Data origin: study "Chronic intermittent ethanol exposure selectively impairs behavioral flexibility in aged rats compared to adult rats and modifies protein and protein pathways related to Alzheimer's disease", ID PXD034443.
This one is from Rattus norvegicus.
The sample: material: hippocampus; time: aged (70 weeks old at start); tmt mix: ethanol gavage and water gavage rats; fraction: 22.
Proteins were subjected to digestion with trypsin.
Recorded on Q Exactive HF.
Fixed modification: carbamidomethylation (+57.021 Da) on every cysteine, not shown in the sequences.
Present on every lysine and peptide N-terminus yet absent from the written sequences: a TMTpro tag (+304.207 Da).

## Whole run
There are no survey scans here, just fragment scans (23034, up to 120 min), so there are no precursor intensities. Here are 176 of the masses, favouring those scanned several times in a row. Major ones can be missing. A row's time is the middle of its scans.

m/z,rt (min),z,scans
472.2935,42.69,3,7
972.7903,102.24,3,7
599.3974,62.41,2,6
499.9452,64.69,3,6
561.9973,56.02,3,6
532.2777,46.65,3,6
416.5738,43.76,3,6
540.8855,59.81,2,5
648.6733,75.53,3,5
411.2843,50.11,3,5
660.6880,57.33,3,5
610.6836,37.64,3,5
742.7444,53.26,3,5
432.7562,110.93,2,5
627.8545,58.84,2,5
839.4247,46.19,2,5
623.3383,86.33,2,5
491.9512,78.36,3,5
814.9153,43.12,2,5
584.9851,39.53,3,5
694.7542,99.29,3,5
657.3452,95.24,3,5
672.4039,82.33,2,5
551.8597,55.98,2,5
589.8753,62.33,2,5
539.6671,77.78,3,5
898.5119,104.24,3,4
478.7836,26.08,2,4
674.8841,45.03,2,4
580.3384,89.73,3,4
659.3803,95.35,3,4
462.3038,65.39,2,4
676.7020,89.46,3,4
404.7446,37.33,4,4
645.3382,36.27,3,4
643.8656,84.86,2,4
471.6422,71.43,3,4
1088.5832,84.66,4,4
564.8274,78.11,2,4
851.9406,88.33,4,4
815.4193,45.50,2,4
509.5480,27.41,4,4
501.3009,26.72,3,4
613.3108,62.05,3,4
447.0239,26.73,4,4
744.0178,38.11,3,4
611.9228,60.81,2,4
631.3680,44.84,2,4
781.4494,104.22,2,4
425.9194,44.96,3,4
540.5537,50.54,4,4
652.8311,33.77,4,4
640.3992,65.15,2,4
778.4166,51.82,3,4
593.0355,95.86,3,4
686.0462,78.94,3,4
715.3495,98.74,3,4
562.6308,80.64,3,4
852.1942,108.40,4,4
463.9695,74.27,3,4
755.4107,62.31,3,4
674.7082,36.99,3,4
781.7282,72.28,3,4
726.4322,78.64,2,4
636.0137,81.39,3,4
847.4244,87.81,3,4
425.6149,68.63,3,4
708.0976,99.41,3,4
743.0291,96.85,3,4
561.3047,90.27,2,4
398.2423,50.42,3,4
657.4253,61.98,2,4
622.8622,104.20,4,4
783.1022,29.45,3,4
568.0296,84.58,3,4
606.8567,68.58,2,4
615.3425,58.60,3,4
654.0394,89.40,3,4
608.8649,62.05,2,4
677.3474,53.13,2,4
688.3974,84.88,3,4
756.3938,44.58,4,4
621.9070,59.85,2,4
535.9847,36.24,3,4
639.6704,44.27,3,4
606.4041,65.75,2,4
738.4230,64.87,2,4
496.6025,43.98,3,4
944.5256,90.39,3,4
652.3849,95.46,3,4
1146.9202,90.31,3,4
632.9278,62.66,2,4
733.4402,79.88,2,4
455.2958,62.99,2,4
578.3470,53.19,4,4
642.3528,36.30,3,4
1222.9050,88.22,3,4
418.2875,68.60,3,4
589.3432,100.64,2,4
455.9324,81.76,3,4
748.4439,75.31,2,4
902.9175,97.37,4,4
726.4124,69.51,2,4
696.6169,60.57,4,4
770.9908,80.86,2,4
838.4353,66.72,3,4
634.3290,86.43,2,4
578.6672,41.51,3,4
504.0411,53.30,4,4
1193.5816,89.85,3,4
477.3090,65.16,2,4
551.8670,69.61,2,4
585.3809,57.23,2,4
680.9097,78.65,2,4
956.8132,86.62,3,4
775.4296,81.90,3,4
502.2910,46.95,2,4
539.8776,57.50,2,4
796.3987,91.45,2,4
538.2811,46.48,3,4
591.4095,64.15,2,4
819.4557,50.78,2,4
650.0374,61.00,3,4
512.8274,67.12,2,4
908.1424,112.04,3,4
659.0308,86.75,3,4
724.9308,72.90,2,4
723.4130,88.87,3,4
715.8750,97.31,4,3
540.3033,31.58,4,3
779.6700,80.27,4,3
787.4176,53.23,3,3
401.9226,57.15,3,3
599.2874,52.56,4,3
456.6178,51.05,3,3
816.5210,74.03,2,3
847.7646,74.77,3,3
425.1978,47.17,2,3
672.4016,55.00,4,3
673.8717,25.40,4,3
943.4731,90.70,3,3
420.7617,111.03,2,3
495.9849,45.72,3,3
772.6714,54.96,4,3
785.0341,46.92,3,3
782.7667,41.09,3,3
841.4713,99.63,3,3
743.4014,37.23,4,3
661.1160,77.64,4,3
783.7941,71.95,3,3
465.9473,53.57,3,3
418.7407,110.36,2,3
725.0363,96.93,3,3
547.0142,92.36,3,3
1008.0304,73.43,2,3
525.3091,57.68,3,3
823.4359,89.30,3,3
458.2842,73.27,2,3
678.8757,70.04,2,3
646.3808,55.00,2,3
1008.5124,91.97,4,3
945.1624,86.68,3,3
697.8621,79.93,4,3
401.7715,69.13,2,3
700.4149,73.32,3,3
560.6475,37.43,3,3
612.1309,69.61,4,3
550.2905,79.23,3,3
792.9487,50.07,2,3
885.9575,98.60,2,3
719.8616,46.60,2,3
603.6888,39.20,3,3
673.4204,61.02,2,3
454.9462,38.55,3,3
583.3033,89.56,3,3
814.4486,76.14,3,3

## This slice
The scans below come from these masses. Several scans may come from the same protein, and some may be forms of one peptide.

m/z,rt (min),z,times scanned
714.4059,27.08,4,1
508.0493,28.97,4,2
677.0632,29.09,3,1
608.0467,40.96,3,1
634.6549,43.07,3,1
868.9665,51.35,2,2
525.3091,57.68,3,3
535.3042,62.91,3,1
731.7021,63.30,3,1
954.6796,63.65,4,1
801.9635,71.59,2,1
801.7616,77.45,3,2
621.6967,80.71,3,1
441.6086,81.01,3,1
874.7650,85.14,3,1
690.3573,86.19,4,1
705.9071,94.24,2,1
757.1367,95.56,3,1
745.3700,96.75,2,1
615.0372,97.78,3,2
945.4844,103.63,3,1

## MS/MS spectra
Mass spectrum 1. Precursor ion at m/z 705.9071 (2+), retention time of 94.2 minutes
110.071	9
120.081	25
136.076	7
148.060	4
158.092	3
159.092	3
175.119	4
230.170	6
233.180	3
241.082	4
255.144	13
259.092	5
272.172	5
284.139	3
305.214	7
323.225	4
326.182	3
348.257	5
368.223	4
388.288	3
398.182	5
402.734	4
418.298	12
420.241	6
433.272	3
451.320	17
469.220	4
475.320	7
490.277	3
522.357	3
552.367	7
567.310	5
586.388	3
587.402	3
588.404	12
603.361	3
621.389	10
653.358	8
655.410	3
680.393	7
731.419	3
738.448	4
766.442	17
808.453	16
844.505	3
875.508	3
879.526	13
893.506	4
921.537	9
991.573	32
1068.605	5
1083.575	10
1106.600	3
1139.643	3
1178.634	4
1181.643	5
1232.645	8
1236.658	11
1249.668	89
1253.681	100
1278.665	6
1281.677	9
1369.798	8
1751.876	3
Leading candidate: DFLQLFAPR [99%]
Peaks accounted for:
ion	m/z
Imm-F	120.08
y1-NH3	158.09
y1	175.12
y2-NH3	255.14
y2	272.17
cleaved tag	305.21
y3-NH3	326.18
b1	420.24
y4	490.28
b2	567.31
y5	603.36
b3	680.39
y6	731.42
b4	808.45
y7	844.51
b5	921.54
y8	991.57
b6	1068.61
b7	1139.64

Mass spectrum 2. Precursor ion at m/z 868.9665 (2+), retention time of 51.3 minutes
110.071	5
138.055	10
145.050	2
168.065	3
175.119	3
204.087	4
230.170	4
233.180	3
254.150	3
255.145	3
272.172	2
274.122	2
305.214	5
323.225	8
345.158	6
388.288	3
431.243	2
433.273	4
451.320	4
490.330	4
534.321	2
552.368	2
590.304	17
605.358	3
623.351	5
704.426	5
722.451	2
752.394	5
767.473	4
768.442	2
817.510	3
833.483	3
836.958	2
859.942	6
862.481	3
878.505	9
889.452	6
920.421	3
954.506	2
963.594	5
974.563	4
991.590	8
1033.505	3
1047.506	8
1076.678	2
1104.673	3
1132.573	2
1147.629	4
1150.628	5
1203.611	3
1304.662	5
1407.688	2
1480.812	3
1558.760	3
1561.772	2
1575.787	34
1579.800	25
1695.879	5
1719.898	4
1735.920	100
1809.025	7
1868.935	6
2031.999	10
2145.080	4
Leading candidate: QTAVITNN(+0.98)GFNPR [98%]
Peaks accounted for:
ion	m/z
y1	175.12
y2-NH3	255.15
y2	272.17
cleaved tag	305.21
b1	433.27
b2	534.32
y5	590.30
b3	605.36
b4	704.43
b5	817.51
y8	920.42
y9	1033.51
y10	1132.57
b8	1147.63
y11	1203.61
y12	1304.66

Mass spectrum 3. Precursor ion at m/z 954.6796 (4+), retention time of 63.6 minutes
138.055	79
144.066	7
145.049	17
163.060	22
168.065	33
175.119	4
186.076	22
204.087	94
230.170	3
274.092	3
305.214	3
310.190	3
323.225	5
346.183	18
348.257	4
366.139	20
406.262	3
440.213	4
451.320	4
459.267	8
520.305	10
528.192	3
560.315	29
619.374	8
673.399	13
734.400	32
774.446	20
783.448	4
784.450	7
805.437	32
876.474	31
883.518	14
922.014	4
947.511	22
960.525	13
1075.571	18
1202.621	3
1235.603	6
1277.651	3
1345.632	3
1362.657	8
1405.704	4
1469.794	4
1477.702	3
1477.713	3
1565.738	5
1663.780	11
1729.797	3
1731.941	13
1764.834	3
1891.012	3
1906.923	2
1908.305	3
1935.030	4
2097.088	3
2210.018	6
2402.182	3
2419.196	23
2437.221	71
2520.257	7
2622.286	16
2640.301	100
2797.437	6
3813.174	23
Leading candidate: TNVDAAAQCQN(+1378.48)WTITLGNR [90%]
Peaks accounted for:
ion	m/z
ox HexNAc fragment	138.06
ox HexNAc fragment	144.07
ox HexNAc-2H2O	168.07
y1	175.12
ox HexNAc-H2O	186.08
ox HexNAc	204.09
cleaved tag	305.21
y3	346.18
ox HexHexNAc	366.14
b1	406.26
y4	459.27
b2	520.31
ox Hex2HexNAc	528.19
y5	560.32
b3	619.37
y6	673.40
b4	734.40
y7	774.45
b5	805.44
b6	876.47
b7	947.51
y8	960.53
b8	1075.57
y10	1202.62
b9	1235.60
y11	1362.66
b11	1477.70
b12	1663.78
b13	1764.83
Y0	2437.22
Y1	2640.30

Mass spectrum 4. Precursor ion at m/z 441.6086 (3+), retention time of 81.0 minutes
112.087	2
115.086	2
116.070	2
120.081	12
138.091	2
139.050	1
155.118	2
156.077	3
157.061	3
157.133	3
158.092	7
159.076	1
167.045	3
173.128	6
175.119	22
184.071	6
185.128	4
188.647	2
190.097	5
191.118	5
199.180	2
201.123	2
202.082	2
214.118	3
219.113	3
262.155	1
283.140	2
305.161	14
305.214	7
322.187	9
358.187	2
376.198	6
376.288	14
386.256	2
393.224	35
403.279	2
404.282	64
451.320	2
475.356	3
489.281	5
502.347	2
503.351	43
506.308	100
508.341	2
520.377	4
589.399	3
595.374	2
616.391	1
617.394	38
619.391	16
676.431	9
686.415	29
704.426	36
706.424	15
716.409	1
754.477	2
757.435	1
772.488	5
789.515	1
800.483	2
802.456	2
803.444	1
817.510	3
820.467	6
Leading candidate: VVNSILAFR [99%]
Peaks accounted for:
ion	m/z
Imm-R-NH3	112.09
Imm-F	120.08
internal LA-CO	157.13
y1-NH3	158.09
internal SI-CO	173.13
y1	175.12
internal NS-H2O	184.07
internal LA	185.13
internal AF-CO	191.12
internal SI	201.12
internal NS	202.08
internal VN	214.12
internal AF	219.11
y2-NH3	305.16
cleaved tag	305.21
y2	322.19
y3-NH3	376.20
a1	376.29
y3	393.22
b1	404.28
a2	475.36
y4-NH3	489.28
b2	503.35
y4	506.31
a3	589.40
b3	617.39
y5	619.39
a4	676.43
b4-H2O	686.42
b4	704.43
y6	706.42
a5	789.52
b5-NH3	800.48
y7-H2O	802.46
y7-NH3	803.44
b5	817.51
y7	820.47

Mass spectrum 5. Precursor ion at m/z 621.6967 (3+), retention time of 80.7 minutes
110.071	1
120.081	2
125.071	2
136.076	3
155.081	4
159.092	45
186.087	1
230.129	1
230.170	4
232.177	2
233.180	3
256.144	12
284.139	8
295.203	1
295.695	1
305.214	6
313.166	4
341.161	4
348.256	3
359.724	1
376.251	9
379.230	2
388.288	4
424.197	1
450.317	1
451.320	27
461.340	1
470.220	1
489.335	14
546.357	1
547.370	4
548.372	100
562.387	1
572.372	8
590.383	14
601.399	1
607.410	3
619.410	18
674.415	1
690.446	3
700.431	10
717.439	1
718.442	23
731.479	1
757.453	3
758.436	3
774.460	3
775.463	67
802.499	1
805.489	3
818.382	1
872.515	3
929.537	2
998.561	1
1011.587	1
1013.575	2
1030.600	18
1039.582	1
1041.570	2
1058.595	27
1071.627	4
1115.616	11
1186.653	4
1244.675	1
Leading candidate: ALTQGPWWAPK [99%]
Peaks accounted for:
ion	m/z
internal GP	155.08
Imm-W	159.09
internal QG	186.09
internal PW-CO	256.14
internal PW	284.14
cleaved tag	305.21
internal GPW	341.16
a1	348.26
b1	376.25
y1	451.32
a2	461.34
internal PWW	470.22
b2	489.34
y2	548.37
a3	562.39
b3-H2O	572.37
b3	590.38
y3-H2O	601.40
y3	619.41
a4	690.45
b4-H2O	700.43
b4	718.44
b5-H2O	757.45
b5-NH3	758.44
b5	775.46
y4	805.49
b6	872.52
a7	1030.60
b7-NH3	1041.57
b7	1058.60
b8	1244.68

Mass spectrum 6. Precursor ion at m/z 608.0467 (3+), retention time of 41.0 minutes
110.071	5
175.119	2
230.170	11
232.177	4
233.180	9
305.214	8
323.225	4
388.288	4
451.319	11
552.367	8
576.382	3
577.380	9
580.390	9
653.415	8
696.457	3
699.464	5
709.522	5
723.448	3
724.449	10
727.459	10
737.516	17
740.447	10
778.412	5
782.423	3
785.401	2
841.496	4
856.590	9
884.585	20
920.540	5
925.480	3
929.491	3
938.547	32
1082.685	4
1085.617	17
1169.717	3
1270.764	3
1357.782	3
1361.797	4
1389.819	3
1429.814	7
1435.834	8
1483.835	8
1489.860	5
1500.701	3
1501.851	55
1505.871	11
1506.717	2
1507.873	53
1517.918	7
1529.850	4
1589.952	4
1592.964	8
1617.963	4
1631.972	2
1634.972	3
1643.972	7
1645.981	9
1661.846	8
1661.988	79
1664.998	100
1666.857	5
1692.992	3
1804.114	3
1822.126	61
Leading candidate: KFPTSTTK [99%]
Peaks accounted for:
ion	m/z
cleaved tag	305.21
y1	451.32
y2	552.37
y3	653.42
a1	709.52
b1	737.52
y4	740.45
y5	841.50
a2	856.59
b2	884.59
y6-H2O	920.54
y6	938.55
b4	1082.69
y7	1085.62
b5	1169.72
b6	1270.76
parent	1822.13

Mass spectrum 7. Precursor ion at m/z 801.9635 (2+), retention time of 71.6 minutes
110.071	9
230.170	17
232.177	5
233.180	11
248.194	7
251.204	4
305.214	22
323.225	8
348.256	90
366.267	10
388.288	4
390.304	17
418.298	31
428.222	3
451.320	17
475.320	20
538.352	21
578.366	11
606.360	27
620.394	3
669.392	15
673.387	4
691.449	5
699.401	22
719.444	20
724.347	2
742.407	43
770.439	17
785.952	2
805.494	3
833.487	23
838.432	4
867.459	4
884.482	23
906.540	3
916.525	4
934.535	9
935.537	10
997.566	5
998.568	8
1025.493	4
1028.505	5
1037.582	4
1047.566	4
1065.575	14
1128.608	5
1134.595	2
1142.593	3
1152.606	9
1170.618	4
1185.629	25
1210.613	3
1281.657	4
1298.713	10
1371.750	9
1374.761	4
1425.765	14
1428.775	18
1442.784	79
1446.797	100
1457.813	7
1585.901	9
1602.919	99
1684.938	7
Leading candidate: LGMLNTMSK [99%]
Peaks accounted for:
ion	m/z
cleaved tag	305.21
a1	390.30
b1	418.30
y1	451.32
b2	475.32
y2	538.35
a3	578.37
b3	606.36
y3	669.39
a4	691.45
b4	719.44
y4	770.44
a5	805.49
b5	833.49
y5-NH3	867.46
y5	884.48
a6	906.54
b6-H2O	916.53
b6	934.54
b6 M+1	935.54
y6	997.57
a7	1037.58
b7-H2O	1047.57
b7	1065.58
y7	1128.61
b8-H2O	1134.60
b8	1152.61
y8	1185.63
parent	1602.92

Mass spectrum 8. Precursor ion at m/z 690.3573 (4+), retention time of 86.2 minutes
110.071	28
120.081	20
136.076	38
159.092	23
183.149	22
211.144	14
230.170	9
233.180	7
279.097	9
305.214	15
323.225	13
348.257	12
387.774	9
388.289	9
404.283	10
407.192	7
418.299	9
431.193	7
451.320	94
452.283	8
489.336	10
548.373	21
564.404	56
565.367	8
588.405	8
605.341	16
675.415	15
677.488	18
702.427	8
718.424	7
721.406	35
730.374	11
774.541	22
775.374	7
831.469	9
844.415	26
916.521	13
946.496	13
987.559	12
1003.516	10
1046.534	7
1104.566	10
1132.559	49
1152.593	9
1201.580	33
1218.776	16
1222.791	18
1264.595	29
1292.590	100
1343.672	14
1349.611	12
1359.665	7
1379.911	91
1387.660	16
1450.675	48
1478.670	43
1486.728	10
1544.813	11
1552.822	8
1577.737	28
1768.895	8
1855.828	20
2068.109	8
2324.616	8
Leading candidate: LFHEDGECWVYDEPLLK [99%]
Peaks accounted for:
ion	m/z
Imm-H	110.07
Imm-F	120.08
Imm-Y	136.08
Imm-W	159.09
internal PL-CO	183.15
internal PL	211.14
internal YD	279.10
cleaved tag	305.21
y4++	387.77
b1	418.30
y1	451.32
y2	564.40
b2	565.37
y3	677.49
b3	702.43
y4	774.54
b4	831.47
b5	946.50
b6	1003.52
a7	1104.57
b7	1132.56
a8	1264.60
b8	1292.59
a9	1450.68
b9	1478.67
b10	1577.74
b12	1855.83

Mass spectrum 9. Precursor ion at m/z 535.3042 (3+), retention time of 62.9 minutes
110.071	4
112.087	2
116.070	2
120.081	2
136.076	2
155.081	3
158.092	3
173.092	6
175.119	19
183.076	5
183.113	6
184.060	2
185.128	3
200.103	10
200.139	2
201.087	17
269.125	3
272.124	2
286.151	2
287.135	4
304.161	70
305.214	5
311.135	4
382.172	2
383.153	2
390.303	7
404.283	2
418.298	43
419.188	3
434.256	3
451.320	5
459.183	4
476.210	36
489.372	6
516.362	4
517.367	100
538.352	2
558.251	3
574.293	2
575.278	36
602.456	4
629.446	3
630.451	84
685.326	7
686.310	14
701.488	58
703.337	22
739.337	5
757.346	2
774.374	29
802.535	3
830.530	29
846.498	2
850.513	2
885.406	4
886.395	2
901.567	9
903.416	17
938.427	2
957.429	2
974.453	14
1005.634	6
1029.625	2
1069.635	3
Leading candidate: LVIAEAQVGDER [99%]
Peaks accounted for:
ion	m/z
Imm-R-NH3	112.09
y1-NH3	158.09
internal AE-CO	173.09
y1	175.12
internal AE-H2O	183.08
internal IA	185.13
internal AQ	200.10
internal AE	201.09
internal AEA	272.12
y2-H2O	286.15
y2-NH3	287.14
y2	304.16
cleaved tag	305.21
a1	390.30
b1	418.30
y3	419.19
y4-NH3	459.18
y4	476.21
a2	489.37
b2	517.37
y5-NH3	558.25
y5	575.28
a3	602.46
b3	630.45
y6-H2O	685.33
y6-NH3	686.31
b4	701.49
y6	703.34
y7-NH3	757.35
y7	774.37
a5	802.54
b5	830.53
y8-H2O	885.41
y8-NH3	886.40
b6	901.57
y8	903.42
y9-NH3	957.43
y9	974.45
b7	1029.63

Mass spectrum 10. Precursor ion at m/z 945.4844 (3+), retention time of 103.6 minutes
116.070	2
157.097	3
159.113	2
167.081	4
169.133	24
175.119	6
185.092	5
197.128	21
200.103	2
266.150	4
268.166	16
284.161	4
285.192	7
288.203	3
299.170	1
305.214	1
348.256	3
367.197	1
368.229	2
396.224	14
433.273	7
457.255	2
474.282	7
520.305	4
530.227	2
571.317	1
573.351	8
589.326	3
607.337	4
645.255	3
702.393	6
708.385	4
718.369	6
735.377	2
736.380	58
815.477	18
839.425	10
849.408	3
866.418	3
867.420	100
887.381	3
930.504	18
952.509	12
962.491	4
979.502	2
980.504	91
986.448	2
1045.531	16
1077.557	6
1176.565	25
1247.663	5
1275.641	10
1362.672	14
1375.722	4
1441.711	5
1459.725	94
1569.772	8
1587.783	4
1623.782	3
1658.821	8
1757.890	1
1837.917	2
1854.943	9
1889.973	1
Leading candidate: QSSEMIPVAQPSVMDDIEVWLR [99%]
Peaks accounted for:
ion	m/z
internal PS-CO	157.10
internal PS-H2O	167.08
internal PV-CO	169.13
y1	175.12
internal PS	185.09
internal PV	197.13
internal AQ	200.10
internal PSV-H2O	266.15
internal PVA	268.17
internal PSV	284.16
y2	288.20
internal VAQ	299.17
cleaved tag	305.21
internal PVAQ	396.22
b1	433.27
y3-NH3	457.26
y3	474.28
b2	520.31
internal PSVMD	530.23
y4	573.35
b3-H2O	589.33
b3	607.34
internal PSVMDD	645.26
y5	702.39
a4	708.39
b4-H2O	718.37
b4	736.38
y6	815.48
a5	839.43
b5-H2O	849.41
b5	867.42
y7	930.50
a6	952.51
b6-H2O	962.49
b6	980.50
y8	1045.53
b7	1077.56
y9	1176.57
b9	1247.66
y10	1275.64
y11	1362.67
b10	1375.72
y12-H2O	1441.71
y12	1459.73
y13-H2O	1569.77
y13	1587.78
y14	1658.82
y15	1757.89
y16-NH3	1837.92
y16	1854.94

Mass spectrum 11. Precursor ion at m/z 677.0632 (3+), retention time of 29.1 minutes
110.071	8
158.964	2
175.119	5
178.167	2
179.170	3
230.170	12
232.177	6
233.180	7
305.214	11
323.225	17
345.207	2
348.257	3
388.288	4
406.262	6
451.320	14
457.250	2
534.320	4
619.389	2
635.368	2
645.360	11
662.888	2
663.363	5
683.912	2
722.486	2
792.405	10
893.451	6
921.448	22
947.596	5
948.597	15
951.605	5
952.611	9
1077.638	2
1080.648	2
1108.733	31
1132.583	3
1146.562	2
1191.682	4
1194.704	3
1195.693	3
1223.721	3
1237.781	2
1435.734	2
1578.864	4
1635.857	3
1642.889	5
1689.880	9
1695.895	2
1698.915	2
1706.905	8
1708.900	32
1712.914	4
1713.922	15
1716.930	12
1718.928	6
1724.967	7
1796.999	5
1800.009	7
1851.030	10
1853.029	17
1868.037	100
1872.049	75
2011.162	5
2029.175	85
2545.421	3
Leading candidate: TQEEEPQKK [99%]
Peaks accounted for:
ion	m/z
cleaved tag	305.21
b1	406.26
y1	451.32
b2	534.32
y5++	619.39
a3	635.37
b3	663.36
y6++	683.91
b4	792.41
a5	893.45
b5	921.45
y4	1108.73
b7	1146.56
y5	1237.78
b8	1578.86
parent	2029.18

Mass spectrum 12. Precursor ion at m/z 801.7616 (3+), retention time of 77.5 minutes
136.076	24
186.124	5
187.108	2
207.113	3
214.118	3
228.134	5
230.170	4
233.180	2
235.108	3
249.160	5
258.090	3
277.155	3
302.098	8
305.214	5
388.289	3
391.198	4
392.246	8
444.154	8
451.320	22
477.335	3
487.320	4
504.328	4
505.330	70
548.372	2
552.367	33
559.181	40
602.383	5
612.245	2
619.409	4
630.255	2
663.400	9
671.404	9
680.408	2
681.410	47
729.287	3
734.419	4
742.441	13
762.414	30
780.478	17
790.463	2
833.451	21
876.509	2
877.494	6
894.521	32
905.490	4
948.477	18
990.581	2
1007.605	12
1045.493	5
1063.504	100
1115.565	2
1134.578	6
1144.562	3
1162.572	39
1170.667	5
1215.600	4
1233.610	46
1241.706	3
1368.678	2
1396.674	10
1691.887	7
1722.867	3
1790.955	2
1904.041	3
Leading candidate: SLPCADDVAYINVETK [99%]
Peaks accounted for:
ion	m/z
Imm-Y	136.08
internal NV-CO	186.12
internal AY-CO	207.11
internal NV	214.12
internal IN	228.13
internal AY	235.11
internal YI-CO	249.16
internal PC	258.09
internal YI	277.16
internal ADD	302.10
cleaved tag	305.21
internal YIN	391.20
b1	392.25
internal PCAD	444.15
y1	451.32
a2	477.34
b2-H2O	487.32
b2	505.33
y2	552.37
internal PCADD	559.18
b3	602.38
y3-H2O	663.40
y3	681.41
a4	734.42
b4	762.41
y4	780.48
b5	833.45
y5-H2O	876.51
y5-NH3	877.49
y5	894.52
b6	948.48
y6-NH3	990.58
y6	1007.61
b7-H2O	1045.49
b7	1063.50
a8	1134.58
b8-H2O	1144.56
b8	1162.57
y7	1170.67
b9-H2O	1215.60
b9	1233.61
y8	1241.71
a10	1368.68
b10	1396.67
b13	1722.87

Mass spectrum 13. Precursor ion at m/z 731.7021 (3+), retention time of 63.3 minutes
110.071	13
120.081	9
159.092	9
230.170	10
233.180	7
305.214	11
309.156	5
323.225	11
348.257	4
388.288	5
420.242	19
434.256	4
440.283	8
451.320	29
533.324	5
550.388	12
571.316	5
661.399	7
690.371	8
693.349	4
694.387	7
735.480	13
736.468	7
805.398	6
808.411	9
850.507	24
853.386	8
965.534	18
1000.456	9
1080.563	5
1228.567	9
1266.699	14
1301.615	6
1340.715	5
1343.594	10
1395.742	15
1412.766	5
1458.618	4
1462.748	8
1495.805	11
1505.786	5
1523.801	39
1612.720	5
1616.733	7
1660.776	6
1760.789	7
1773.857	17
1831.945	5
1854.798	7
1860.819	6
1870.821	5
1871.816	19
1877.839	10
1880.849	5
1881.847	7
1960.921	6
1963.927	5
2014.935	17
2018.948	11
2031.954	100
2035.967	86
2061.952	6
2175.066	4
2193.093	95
Leading candidate: DLCCFLDDDRQK [99%]
Peaks accounted for:
ion	m/z
Imm-F	120.08
cleaved tag	305.21
b1	420.24
y1	451.32
b2	533.32
b3	693.35
y3	735.48
y4	850.51
b4	853.39
y5	965.53
b5	1000.46
y6	1080.56
b7	1228.57
y8	1340.72
b8	1343.59
b9	1458.62
y10	1660.78
y11	1773.86
parent	2193.09

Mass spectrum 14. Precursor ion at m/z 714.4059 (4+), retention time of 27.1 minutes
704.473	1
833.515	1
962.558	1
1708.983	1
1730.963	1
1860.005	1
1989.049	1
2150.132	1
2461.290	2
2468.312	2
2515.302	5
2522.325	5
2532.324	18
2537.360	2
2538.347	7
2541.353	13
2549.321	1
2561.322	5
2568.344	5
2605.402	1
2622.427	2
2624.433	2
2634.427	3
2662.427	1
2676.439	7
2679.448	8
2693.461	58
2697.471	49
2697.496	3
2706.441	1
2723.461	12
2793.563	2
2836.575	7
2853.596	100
Leading candidate: KEEEGQKEEEKPR, carrying a sodium ion in place of a proton (+21.982 Da) at an undetermined site [40%] or something unlisted [60%]
Peaks accounted for:
ion	m/z
y3	704.47
y4	833.52
y5	962.56
y9	1730.96
y10	1860.01
y11	1989.05

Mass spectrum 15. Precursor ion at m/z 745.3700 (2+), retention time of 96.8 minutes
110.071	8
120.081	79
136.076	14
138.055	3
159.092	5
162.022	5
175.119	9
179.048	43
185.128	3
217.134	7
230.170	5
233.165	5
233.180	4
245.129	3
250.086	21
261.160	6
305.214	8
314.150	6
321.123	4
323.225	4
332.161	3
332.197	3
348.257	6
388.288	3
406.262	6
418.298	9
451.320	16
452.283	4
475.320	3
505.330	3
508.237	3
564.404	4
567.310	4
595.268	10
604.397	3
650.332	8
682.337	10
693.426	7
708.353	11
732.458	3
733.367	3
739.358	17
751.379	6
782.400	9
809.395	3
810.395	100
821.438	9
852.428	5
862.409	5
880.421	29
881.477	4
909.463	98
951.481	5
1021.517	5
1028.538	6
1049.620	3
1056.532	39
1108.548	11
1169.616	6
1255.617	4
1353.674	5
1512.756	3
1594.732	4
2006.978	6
Leading candidate: FDDGAVFLAAC [99%]
Peaks accounted for:
ion	m/z
Imm-F	120.08
y1	179.05
internal LA	185.13
internal FL-CO	233.17
y2	250.09
internal FL	261.16
cleaved tag	305.21
y3	321.12
internal FLA	332.20
b1	452.28
b2	567.31
b3	682.34
b4	739.36
y7	751.38
a5	782.40
b5	810.40
b6	909.46
a7	1028.54
b7	1056.53
b8	1169.62

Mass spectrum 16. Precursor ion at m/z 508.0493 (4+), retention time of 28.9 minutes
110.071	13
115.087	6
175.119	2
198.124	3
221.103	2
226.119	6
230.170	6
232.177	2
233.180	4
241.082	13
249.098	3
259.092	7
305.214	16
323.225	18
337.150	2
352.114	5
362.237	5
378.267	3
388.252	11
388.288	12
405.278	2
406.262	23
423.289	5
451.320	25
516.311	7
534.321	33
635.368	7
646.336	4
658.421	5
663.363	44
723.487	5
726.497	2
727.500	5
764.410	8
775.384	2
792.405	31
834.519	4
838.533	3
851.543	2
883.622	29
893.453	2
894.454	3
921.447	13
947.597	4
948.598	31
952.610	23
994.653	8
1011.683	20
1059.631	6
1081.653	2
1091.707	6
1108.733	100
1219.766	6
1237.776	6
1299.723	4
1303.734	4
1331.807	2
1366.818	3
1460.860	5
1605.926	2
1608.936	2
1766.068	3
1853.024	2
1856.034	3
Same neutral mass as scan 11, at another charge and at about the same time. The peaks in common include that scan's b1, b2, b3, b4, b5, y1, y4 and y5.
Leading candidate: TQEEEPQKK [99%]
Peaks accounted for:
ion	m/z
internal PQ-CO	198.12
internal PQ	226.12
internal EE-H2O	241.08
internal EE	259.09
cleaved tag	305.21
a1	378.27
b1	406.26
y1	451.32
b2-H2O	516.31
b2	534.32
a3	635.37
b3-NH3	646.34
internal PQK	658.42
b3	663.36
a4	764.41
b4-NH3	775.38
b4	792.41
y2	883.62
a5	893.45
b5	921.45
y3-NH3	994.65
y3	1011.68
y4-NH3	1091.71
y4	1108.73
y5-H2O	1219.77
y5	1237.78
y6	1366.82

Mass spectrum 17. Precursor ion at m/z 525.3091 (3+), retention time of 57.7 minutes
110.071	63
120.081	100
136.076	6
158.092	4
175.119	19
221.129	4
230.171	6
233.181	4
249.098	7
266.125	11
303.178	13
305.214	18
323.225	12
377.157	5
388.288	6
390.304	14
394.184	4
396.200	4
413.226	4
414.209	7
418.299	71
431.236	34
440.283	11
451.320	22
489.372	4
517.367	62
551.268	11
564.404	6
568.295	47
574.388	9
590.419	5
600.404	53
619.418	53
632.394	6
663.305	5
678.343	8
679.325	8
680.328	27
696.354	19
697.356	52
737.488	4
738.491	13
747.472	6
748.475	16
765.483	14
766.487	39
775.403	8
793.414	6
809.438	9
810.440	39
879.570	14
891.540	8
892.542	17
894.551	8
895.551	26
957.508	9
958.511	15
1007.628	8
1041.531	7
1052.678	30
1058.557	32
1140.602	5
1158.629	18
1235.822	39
Leading candidate: LVTFLQHQQR [99%]
Peaks accounted for:
ion	m/z
Imm-H	110.07
Imm-F	120.08
y1-NH3	158.09
y1	175.12
internal QH	266.13
y2	303.18
cleaved tag	305.21
a1	390.30
internal QHQ	394.18
y3-H2O	413.23
y3-NH3	414.21
b1	418.30
y3	431.24
a2	489.37
b2	517.37
y4-NH3	551.27
y4	568.30
a3	590.42
b3-H2O	600.40
y5-NH3	679.33
y5	696.35
a4	737.49
b4-H2O	747.47
b4	765.48
y6	809.44

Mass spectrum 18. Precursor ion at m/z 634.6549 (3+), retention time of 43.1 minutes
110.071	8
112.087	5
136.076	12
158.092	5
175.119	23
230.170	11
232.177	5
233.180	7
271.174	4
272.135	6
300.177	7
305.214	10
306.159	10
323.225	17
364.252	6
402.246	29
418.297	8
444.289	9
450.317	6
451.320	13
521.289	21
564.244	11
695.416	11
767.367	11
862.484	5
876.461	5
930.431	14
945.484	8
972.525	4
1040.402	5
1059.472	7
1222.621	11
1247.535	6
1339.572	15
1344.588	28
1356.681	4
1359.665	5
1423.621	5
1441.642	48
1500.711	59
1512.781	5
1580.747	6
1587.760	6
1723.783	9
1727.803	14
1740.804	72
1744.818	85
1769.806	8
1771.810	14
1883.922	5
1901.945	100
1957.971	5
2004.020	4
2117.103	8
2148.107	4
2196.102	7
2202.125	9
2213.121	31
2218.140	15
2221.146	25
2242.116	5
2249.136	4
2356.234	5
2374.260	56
Leading candidate: RPPGMEYSYDINR [99%]
Peaks accounted for:
ion	m/z
Imm-R-NH3	112.09
Imm-Y	136.08
y1-NH3	158.09
y1	175.12
b2-NH3++	271.17
y2-NH3	272.14
cleaved tag	305.21
y3	402.25
b4-NH3	695.42
y6	767.37
y7	930.43
b6	972.53
y8	1059.47
b8	1222.62
y10	1247.54
y11	1344.59
y12-H2O	1423.62
y12	1441.64
b10	1500.71
parent	1901.95

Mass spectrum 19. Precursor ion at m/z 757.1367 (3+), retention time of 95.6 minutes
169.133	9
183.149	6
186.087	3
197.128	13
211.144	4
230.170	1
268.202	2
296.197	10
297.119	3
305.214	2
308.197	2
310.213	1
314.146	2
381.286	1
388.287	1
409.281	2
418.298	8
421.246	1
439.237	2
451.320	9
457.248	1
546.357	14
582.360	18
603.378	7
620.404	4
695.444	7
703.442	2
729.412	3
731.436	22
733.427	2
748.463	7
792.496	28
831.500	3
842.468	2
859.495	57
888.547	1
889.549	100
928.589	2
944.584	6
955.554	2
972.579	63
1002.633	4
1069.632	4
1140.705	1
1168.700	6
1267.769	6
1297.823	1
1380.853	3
Leading candidate: LQGQQLPVVLPPIMK [99%]
Peaks accounted for:
ion	m/z
internal PV-CO	169.13
internal LP-CO	183.15
internal QG	186.09
internal PV	197.13
internal LP	211.14
internal PVV	296.20
cleaved tag	305.21
internal LPP	308.20
internal LPV	310.21
internal QGQ	314.15
internal LPVV	409.28
b1	418.30
internal PPIM	439.24
y1	451.32
b2	546.36
y2	582.36
b3	603.38
y3	695.44
a4	703.44
b4	731.44
y4	792.50
a5	831.50
b5-NH3	842.47
b5	859.50
y5	889.55
a6	944.58
b6-NH3	955.55
b6	972.58
y6	1002.63
b7	1069.63
a8	1140.71
b8	1168.70
b9	1267.77
y9	1297.82
b10	1380.85

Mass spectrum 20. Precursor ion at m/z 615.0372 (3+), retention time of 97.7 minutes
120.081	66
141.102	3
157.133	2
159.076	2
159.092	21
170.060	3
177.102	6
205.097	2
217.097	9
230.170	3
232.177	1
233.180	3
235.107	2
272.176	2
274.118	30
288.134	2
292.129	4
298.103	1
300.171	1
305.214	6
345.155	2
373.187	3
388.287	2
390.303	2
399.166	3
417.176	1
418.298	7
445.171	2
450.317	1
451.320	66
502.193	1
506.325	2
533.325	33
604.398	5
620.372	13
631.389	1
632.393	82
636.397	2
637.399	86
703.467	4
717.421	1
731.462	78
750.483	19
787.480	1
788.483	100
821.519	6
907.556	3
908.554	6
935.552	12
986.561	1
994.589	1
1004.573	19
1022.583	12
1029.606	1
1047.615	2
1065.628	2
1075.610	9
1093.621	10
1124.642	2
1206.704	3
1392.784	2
Leading candidate: IDVVGFSALWK [99%]
Peaks accounted for:
ion	m/z
Imm-F	120.08
internal SA	159.08
Imm-W	159.09
internal GF-CO	177.10
internal GF	205.10
internal FS-H2O	217.10
internal FS	235.11
internal LW-CO	272.18
internal GFS-H2O	274.12
internal GFS	292.13
internal LW	300.17
cleaved tag	305.21
a1	390.30
b1	418.30
y1	451.32
b2	533.33
a3	604.40
y2-NH3	620.37
b3	632.39
y2	637.40
a4	703.47
b4	731.46
y3	750.48
b5	788.48
y4	821.52
a6	907.56
y5	908.55
b6	935.55
a7	994.59
b7-H2O	1004.57
b7	1022.58
a8	1065.63
b8-H2O	1075.61
b8	1093.62
b9	1206.70
b10	1392.78

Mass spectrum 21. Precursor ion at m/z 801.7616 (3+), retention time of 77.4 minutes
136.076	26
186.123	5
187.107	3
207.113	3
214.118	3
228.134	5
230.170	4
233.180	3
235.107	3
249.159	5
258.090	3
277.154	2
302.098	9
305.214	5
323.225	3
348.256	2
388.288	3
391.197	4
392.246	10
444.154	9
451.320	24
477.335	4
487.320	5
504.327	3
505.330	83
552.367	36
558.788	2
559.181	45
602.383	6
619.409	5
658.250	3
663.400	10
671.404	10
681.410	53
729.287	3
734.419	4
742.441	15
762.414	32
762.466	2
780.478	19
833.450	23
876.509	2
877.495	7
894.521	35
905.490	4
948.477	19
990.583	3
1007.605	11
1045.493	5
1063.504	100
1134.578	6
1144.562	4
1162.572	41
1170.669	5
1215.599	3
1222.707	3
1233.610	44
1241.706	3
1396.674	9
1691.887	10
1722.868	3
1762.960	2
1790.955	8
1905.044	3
The same precursor as scan 12 and at about the same time. Shared peaks include that scan's y1, y2, y3, y4, y5, y6, y7 and y8.
Leading candidate: SLPCADDVAYINVETK [99%]
Peaks accounted for:
ion	m/z
Imm-Y	136.08
internal NV-CO	186.12
internal AY-CO	207.11
internal NV	214.12
internal IN	228.13
internal AY	235.11
internal YI-CO	249.16
internal PC	258.09
internal YI	277.15
internal ADD	302.10
cleaved tag	305.21
internal YIN	391.20
b1	392.25
internal PCAD	444.15
y1	451.32
a2	477.34
b2-H2O	487.32
b2	505.33
y2	552.37
internal PCADD	559.18
b3	602.38
internal PCADDV	658.25
y3-H2O	663.40
y3	681.41
a4	734.42
b4	762.41
y4-H2O	762.47
y4	780.48
b5	833.45
y5-H2O	876.51
y5-NH3	877.50
y5	894.52
b6	948.48
y6-NH3	990.58
y6	1007.61
b7-H2O	1045.49
b7	1063.50
a8	1134.58
b8-H2O	1144.56
b8	1162.57
y7	1170.67
b9-H2O	1215.60
b9	1233.61
y8	1241.71
b10	1396.67
b13	1722.87

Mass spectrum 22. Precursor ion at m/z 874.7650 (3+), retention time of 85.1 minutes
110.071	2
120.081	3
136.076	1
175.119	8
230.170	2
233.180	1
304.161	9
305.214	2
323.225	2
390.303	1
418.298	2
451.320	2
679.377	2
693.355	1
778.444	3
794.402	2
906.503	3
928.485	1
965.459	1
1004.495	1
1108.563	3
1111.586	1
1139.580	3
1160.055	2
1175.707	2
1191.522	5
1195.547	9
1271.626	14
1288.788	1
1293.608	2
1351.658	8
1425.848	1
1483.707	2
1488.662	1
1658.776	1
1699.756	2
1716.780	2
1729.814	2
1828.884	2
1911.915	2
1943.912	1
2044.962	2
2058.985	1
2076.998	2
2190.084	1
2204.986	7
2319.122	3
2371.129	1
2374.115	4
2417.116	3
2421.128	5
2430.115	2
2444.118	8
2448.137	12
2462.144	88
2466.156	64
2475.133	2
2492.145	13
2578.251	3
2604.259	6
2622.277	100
Leading candidate: no reliable match

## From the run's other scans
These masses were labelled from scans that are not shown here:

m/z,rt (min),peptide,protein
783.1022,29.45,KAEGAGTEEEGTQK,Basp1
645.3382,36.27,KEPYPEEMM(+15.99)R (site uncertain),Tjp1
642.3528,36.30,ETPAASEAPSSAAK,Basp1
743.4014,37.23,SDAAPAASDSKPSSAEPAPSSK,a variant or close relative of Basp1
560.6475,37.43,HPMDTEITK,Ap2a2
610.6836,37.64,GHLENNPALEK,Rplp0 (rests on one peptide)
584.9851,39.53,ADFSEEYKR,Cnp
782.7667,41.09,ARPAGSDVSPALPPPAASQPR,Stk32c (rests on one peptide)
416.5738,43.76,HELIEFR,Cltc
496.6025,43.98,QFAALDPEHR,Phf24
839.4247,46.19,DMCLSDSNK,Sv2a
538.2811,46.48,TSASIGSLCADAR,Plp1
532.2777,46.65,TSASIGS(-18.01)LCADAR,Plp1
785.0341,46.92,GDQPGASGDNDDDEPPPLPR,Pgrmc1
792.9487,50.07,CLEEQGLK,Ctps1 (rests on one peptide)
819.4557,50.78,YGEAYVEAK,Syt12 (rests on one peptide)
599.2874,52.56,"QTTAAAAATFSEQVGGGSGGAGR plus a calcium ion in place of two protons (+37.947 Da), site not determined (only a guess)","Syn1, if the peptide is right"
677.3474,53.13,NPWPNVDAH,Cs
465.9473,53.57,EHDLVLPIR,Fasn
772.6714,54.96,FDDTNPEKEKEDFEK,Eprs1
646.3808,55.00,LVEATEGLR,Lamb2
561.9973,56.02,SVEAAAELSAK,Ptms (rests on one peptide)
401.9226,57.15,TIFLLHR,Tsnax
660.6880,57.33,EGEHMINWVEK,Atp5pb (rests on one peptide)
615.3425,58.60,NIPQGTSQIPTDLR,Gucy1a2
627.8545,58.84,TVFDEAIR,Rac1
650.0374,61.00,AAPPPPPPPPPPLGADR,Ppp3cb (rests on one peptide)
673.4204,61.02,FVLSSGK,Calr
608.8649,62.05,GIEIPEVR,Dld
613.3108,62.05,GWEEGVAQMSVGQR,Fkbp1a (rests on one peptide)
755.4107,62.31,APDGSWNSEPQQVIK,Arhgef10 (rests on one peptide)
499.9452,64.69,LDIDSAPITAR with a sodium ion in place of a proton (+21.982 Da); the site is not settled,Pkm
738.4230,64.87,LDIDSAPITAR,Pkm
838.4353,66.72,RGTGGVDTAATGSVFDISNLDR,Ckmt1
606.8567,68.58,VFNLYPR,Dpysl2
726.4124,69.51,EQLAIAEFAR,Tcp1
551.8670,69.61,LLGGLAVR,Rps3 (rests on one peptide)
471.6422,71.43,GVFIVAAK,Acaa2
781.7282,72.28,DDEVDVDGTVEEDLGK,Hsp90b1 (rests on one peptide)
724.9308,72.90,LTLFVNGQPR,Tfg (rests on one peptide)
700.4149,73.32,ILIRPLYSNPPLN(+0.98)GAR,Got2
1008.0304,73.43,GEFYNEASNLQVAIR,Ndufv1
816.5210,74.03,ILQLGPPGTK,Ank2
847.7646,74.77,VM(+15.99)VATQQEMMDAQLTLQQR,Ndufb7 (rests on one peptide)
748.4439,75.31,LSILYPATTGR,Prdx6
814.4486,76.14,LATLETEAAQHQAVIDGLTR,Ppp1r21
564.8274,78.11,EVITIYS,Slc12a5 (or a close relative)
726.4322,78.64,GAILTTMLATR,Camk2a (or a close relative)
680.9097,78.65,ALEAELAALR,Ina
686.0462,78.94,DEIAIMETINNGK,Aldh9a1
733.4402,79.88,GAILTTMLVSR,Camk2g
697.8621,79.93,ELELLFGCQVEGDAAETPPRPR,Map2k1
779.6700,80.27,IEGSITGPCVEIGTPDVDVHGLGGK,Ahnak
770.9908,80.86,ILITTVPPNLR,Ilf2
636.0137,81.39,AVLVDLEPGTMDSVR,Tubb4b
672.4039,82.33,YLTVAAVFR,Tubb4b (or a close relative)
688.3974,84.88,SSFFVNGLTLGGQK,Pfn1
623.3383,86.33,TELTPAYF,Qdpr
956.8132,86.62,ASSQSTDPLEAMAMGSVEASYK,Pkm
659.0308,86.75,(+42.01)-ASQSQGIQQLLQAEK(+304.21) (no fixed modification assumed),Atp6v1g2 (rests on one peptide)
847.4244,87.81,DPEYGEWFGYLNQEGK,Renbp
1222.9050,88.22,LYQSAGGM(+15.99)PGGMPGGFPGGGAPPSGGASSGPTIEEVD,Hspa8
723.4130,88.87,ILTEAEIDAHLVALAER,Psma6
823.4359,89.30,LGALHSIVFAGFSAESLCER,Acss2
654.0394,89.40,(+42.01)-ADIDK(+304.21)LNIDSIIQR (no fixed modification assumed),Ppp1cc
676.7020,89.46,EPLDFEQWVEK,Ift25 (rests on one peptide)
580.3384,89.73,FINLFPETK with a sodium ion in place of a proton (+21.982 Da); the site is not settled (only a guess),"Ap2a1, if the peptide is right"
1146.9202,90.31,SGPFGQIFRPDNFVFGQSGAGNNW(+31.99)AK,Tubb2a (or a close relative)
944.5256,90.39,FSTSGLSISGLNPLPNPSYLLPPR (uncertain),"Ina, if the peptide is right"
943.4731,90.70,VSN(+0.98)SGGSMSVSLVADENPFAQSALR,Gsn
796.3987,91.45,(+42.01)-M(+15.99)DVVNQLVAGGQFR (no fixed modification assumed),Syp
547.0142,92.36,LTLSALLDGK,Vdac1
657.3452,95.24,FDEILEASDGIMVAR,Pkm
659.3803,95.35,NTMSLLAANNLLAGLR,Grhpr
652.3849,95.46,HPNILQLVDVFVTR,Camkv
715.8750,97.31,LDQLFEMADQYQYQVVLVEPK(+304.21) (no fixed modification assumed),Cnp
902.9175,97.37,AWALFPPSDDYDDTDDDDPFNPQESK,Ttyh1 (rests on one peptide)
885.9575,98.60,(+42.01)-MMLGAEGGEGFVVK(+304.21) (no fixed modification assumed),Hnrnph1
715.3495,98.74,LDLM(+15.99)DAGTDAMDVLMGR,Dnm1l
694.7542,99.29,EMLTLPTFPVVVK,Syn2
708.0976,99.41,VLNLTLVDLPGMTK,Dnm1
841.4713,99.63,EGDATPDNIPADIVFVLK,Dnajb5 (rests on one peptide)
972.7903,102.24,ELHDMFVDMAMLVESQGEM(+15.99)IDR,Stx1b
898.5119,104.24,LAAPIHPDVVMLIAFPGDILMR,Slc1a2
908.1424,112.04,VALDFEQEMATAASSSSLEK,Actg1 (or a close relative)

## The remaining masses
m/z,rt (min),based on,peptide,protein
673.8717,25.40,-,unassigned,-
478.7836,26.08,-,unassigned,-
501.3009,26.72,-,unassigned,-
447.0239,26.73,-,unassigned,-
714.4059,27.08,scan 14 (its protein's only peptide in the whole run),"KEEEGQKEEEKPR plus a sodium ion in place of a proton (+21.982 Da), site not determined (only a guess)","Psip1, if the peptide is right (rests on one peptide)"
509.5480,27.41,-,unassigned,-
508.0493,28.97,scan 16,TQEEEPQKK,Itsn2
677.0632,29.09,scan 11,TQEEEPQKK,Itsn2
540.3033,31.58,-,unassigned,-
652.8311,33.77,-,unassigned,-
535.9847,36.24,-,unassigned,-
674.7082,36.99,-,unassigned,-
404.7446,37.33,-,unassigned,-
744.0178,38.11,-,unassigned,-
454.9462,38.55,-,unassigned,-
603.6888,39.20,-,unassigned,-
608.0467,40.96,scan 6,KFPTSTTK,Ppp1r12a
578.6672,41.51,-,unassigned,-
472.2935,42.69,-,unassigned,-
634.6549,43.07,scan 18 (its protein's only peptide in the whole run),RPPGMEYSYDINR,Fgfr2 (rests on one peptide)
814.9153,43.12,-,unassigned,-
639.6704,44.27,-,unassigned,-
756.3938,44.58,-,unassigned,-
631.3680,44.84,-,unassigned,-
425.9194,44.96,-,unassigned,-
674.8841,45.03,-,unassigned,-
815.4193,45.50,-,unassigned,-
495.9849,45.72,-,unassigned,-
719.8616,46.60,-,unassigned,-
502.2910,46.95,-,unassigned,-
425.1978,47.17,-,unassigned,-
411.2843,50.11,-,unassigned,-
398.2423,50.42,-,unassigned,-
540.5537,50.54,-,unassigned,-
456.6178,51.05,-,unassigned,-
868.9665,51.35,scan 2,QTAVITNN(+0.98)GFNPR,Plcd1
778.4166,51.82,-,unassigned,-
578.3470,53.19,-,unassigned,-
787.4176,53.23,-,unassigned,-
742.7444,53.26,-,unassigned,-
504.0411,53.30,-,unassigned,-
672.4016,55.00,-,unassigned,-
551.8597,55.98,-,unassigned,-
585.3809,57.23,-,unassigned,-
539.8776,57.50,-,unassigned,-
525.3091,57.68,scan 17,LVTFLQHQQR,Plcd1
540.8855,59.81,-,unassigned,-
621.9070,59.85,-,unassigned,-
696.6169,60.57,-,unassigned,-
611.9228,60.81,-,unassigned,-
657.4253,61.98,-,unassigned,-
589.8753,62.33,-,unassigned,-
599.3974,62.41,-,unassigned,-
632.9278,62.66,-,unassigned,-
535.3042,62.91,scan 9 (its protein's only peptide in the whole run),LVIAEAQVGDER,Bcam (rests on one peptide)
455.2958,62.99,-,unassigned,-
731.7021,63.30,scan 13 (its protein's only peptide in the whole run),DLCCFLDDDRQK,Ccdc85a (rests on one peptide)
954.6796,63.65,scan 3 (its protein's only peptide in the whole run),TNVDAAAQCQN(+1378.48)WTITLGNR,Brinp2 (rests on one peptide)
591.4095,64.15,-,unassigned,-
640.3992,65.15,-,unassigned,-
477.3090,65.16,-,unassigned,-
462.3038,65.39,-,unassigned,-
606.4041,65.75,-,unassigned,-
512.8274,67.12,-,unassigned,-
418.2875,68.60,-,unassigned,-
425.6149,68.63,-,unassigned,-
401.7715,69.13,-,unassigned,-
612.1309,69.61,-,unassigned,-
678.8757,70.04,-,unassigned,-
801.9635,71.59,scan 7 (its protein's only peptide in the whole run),LGMLNTMSK,Sh3gl3 (rests on one peptide)
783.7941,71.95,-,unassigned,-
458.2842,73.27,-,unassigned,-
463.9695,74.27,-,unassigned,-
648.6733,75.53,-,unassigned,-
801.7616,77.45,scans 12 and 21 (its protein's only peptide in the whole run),SLPCADDVAYINVETK,Gskip (rests on one peptide)
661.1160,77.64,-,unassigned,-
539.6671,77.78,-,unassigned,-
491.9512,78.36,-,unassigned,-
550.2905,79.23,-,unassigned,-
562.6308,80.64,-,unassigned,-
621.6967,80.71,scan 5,ALTQGPWWAPK,Plcd1
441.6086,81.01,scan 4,VVNSILAFR,Acy1a (or a close relative)
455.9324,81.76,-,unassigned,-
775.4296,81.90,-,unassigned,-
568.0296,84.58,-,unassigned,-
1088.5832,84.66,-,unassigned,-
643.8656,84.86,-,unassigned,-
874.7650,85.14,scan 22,unassigned,-
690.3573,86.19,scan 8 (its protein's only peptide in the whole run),LFHEDGECWVYDEPLLK,Osbpl9 (rests on one peptide)
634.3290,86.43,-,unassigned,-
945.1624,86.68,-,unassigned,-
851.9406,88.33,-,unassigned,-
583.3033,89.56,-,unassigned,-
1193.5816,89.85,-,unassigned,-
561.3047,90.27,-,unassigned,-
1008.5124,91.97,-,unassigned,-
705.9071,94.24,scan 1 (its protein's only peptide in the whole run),DFLQLFAPR,Tgfb1i1 (rests on one peptide)
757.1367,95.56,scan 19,LQGQQLPVVLPPIMK,Itsn2
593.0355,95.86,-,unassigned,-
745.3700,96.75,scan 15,FDDGAVFLAAC,Ppp1r12a
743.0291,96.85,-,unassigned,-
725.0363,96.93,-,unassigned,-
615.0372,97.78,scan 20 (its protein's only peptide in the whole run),IDVVGFSALWK,Pef1 (rests on one peptide)
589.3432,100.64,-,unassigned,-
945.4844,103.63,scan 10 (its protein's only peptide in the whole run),QSSEMIPVAQPSVMDDIEVWLR,Tom1l2 (rests on one peptide)
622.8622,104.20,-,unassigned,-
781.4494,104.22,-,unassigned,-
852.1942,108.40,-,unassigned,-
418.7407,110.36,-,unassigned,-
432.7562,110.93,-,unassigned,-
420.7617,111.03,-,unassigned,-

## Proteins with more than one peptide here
- Scans 2, 5 and 17: 3 peptides of Phosphoinositide phospholipase C (Plcd1, A0A8I6GIK0). These scans cover residues 259-268, 645-655 and 697-709 of its 782 residues.
- Scans 6 and 15: 2 peptides of Protein phosphatase 1 regulatory subunit 12A (Ppp1r12a, Q10728). These scans cover residues 38-48 and 413-420 of its 1032 residues.
- Scans 11, 16 and 19: 2 peptides of Intersectin 2 (Itsn2, A0A8I6A8K6). These scans cover residues 90-104 and 351-359 of its 1716 residues.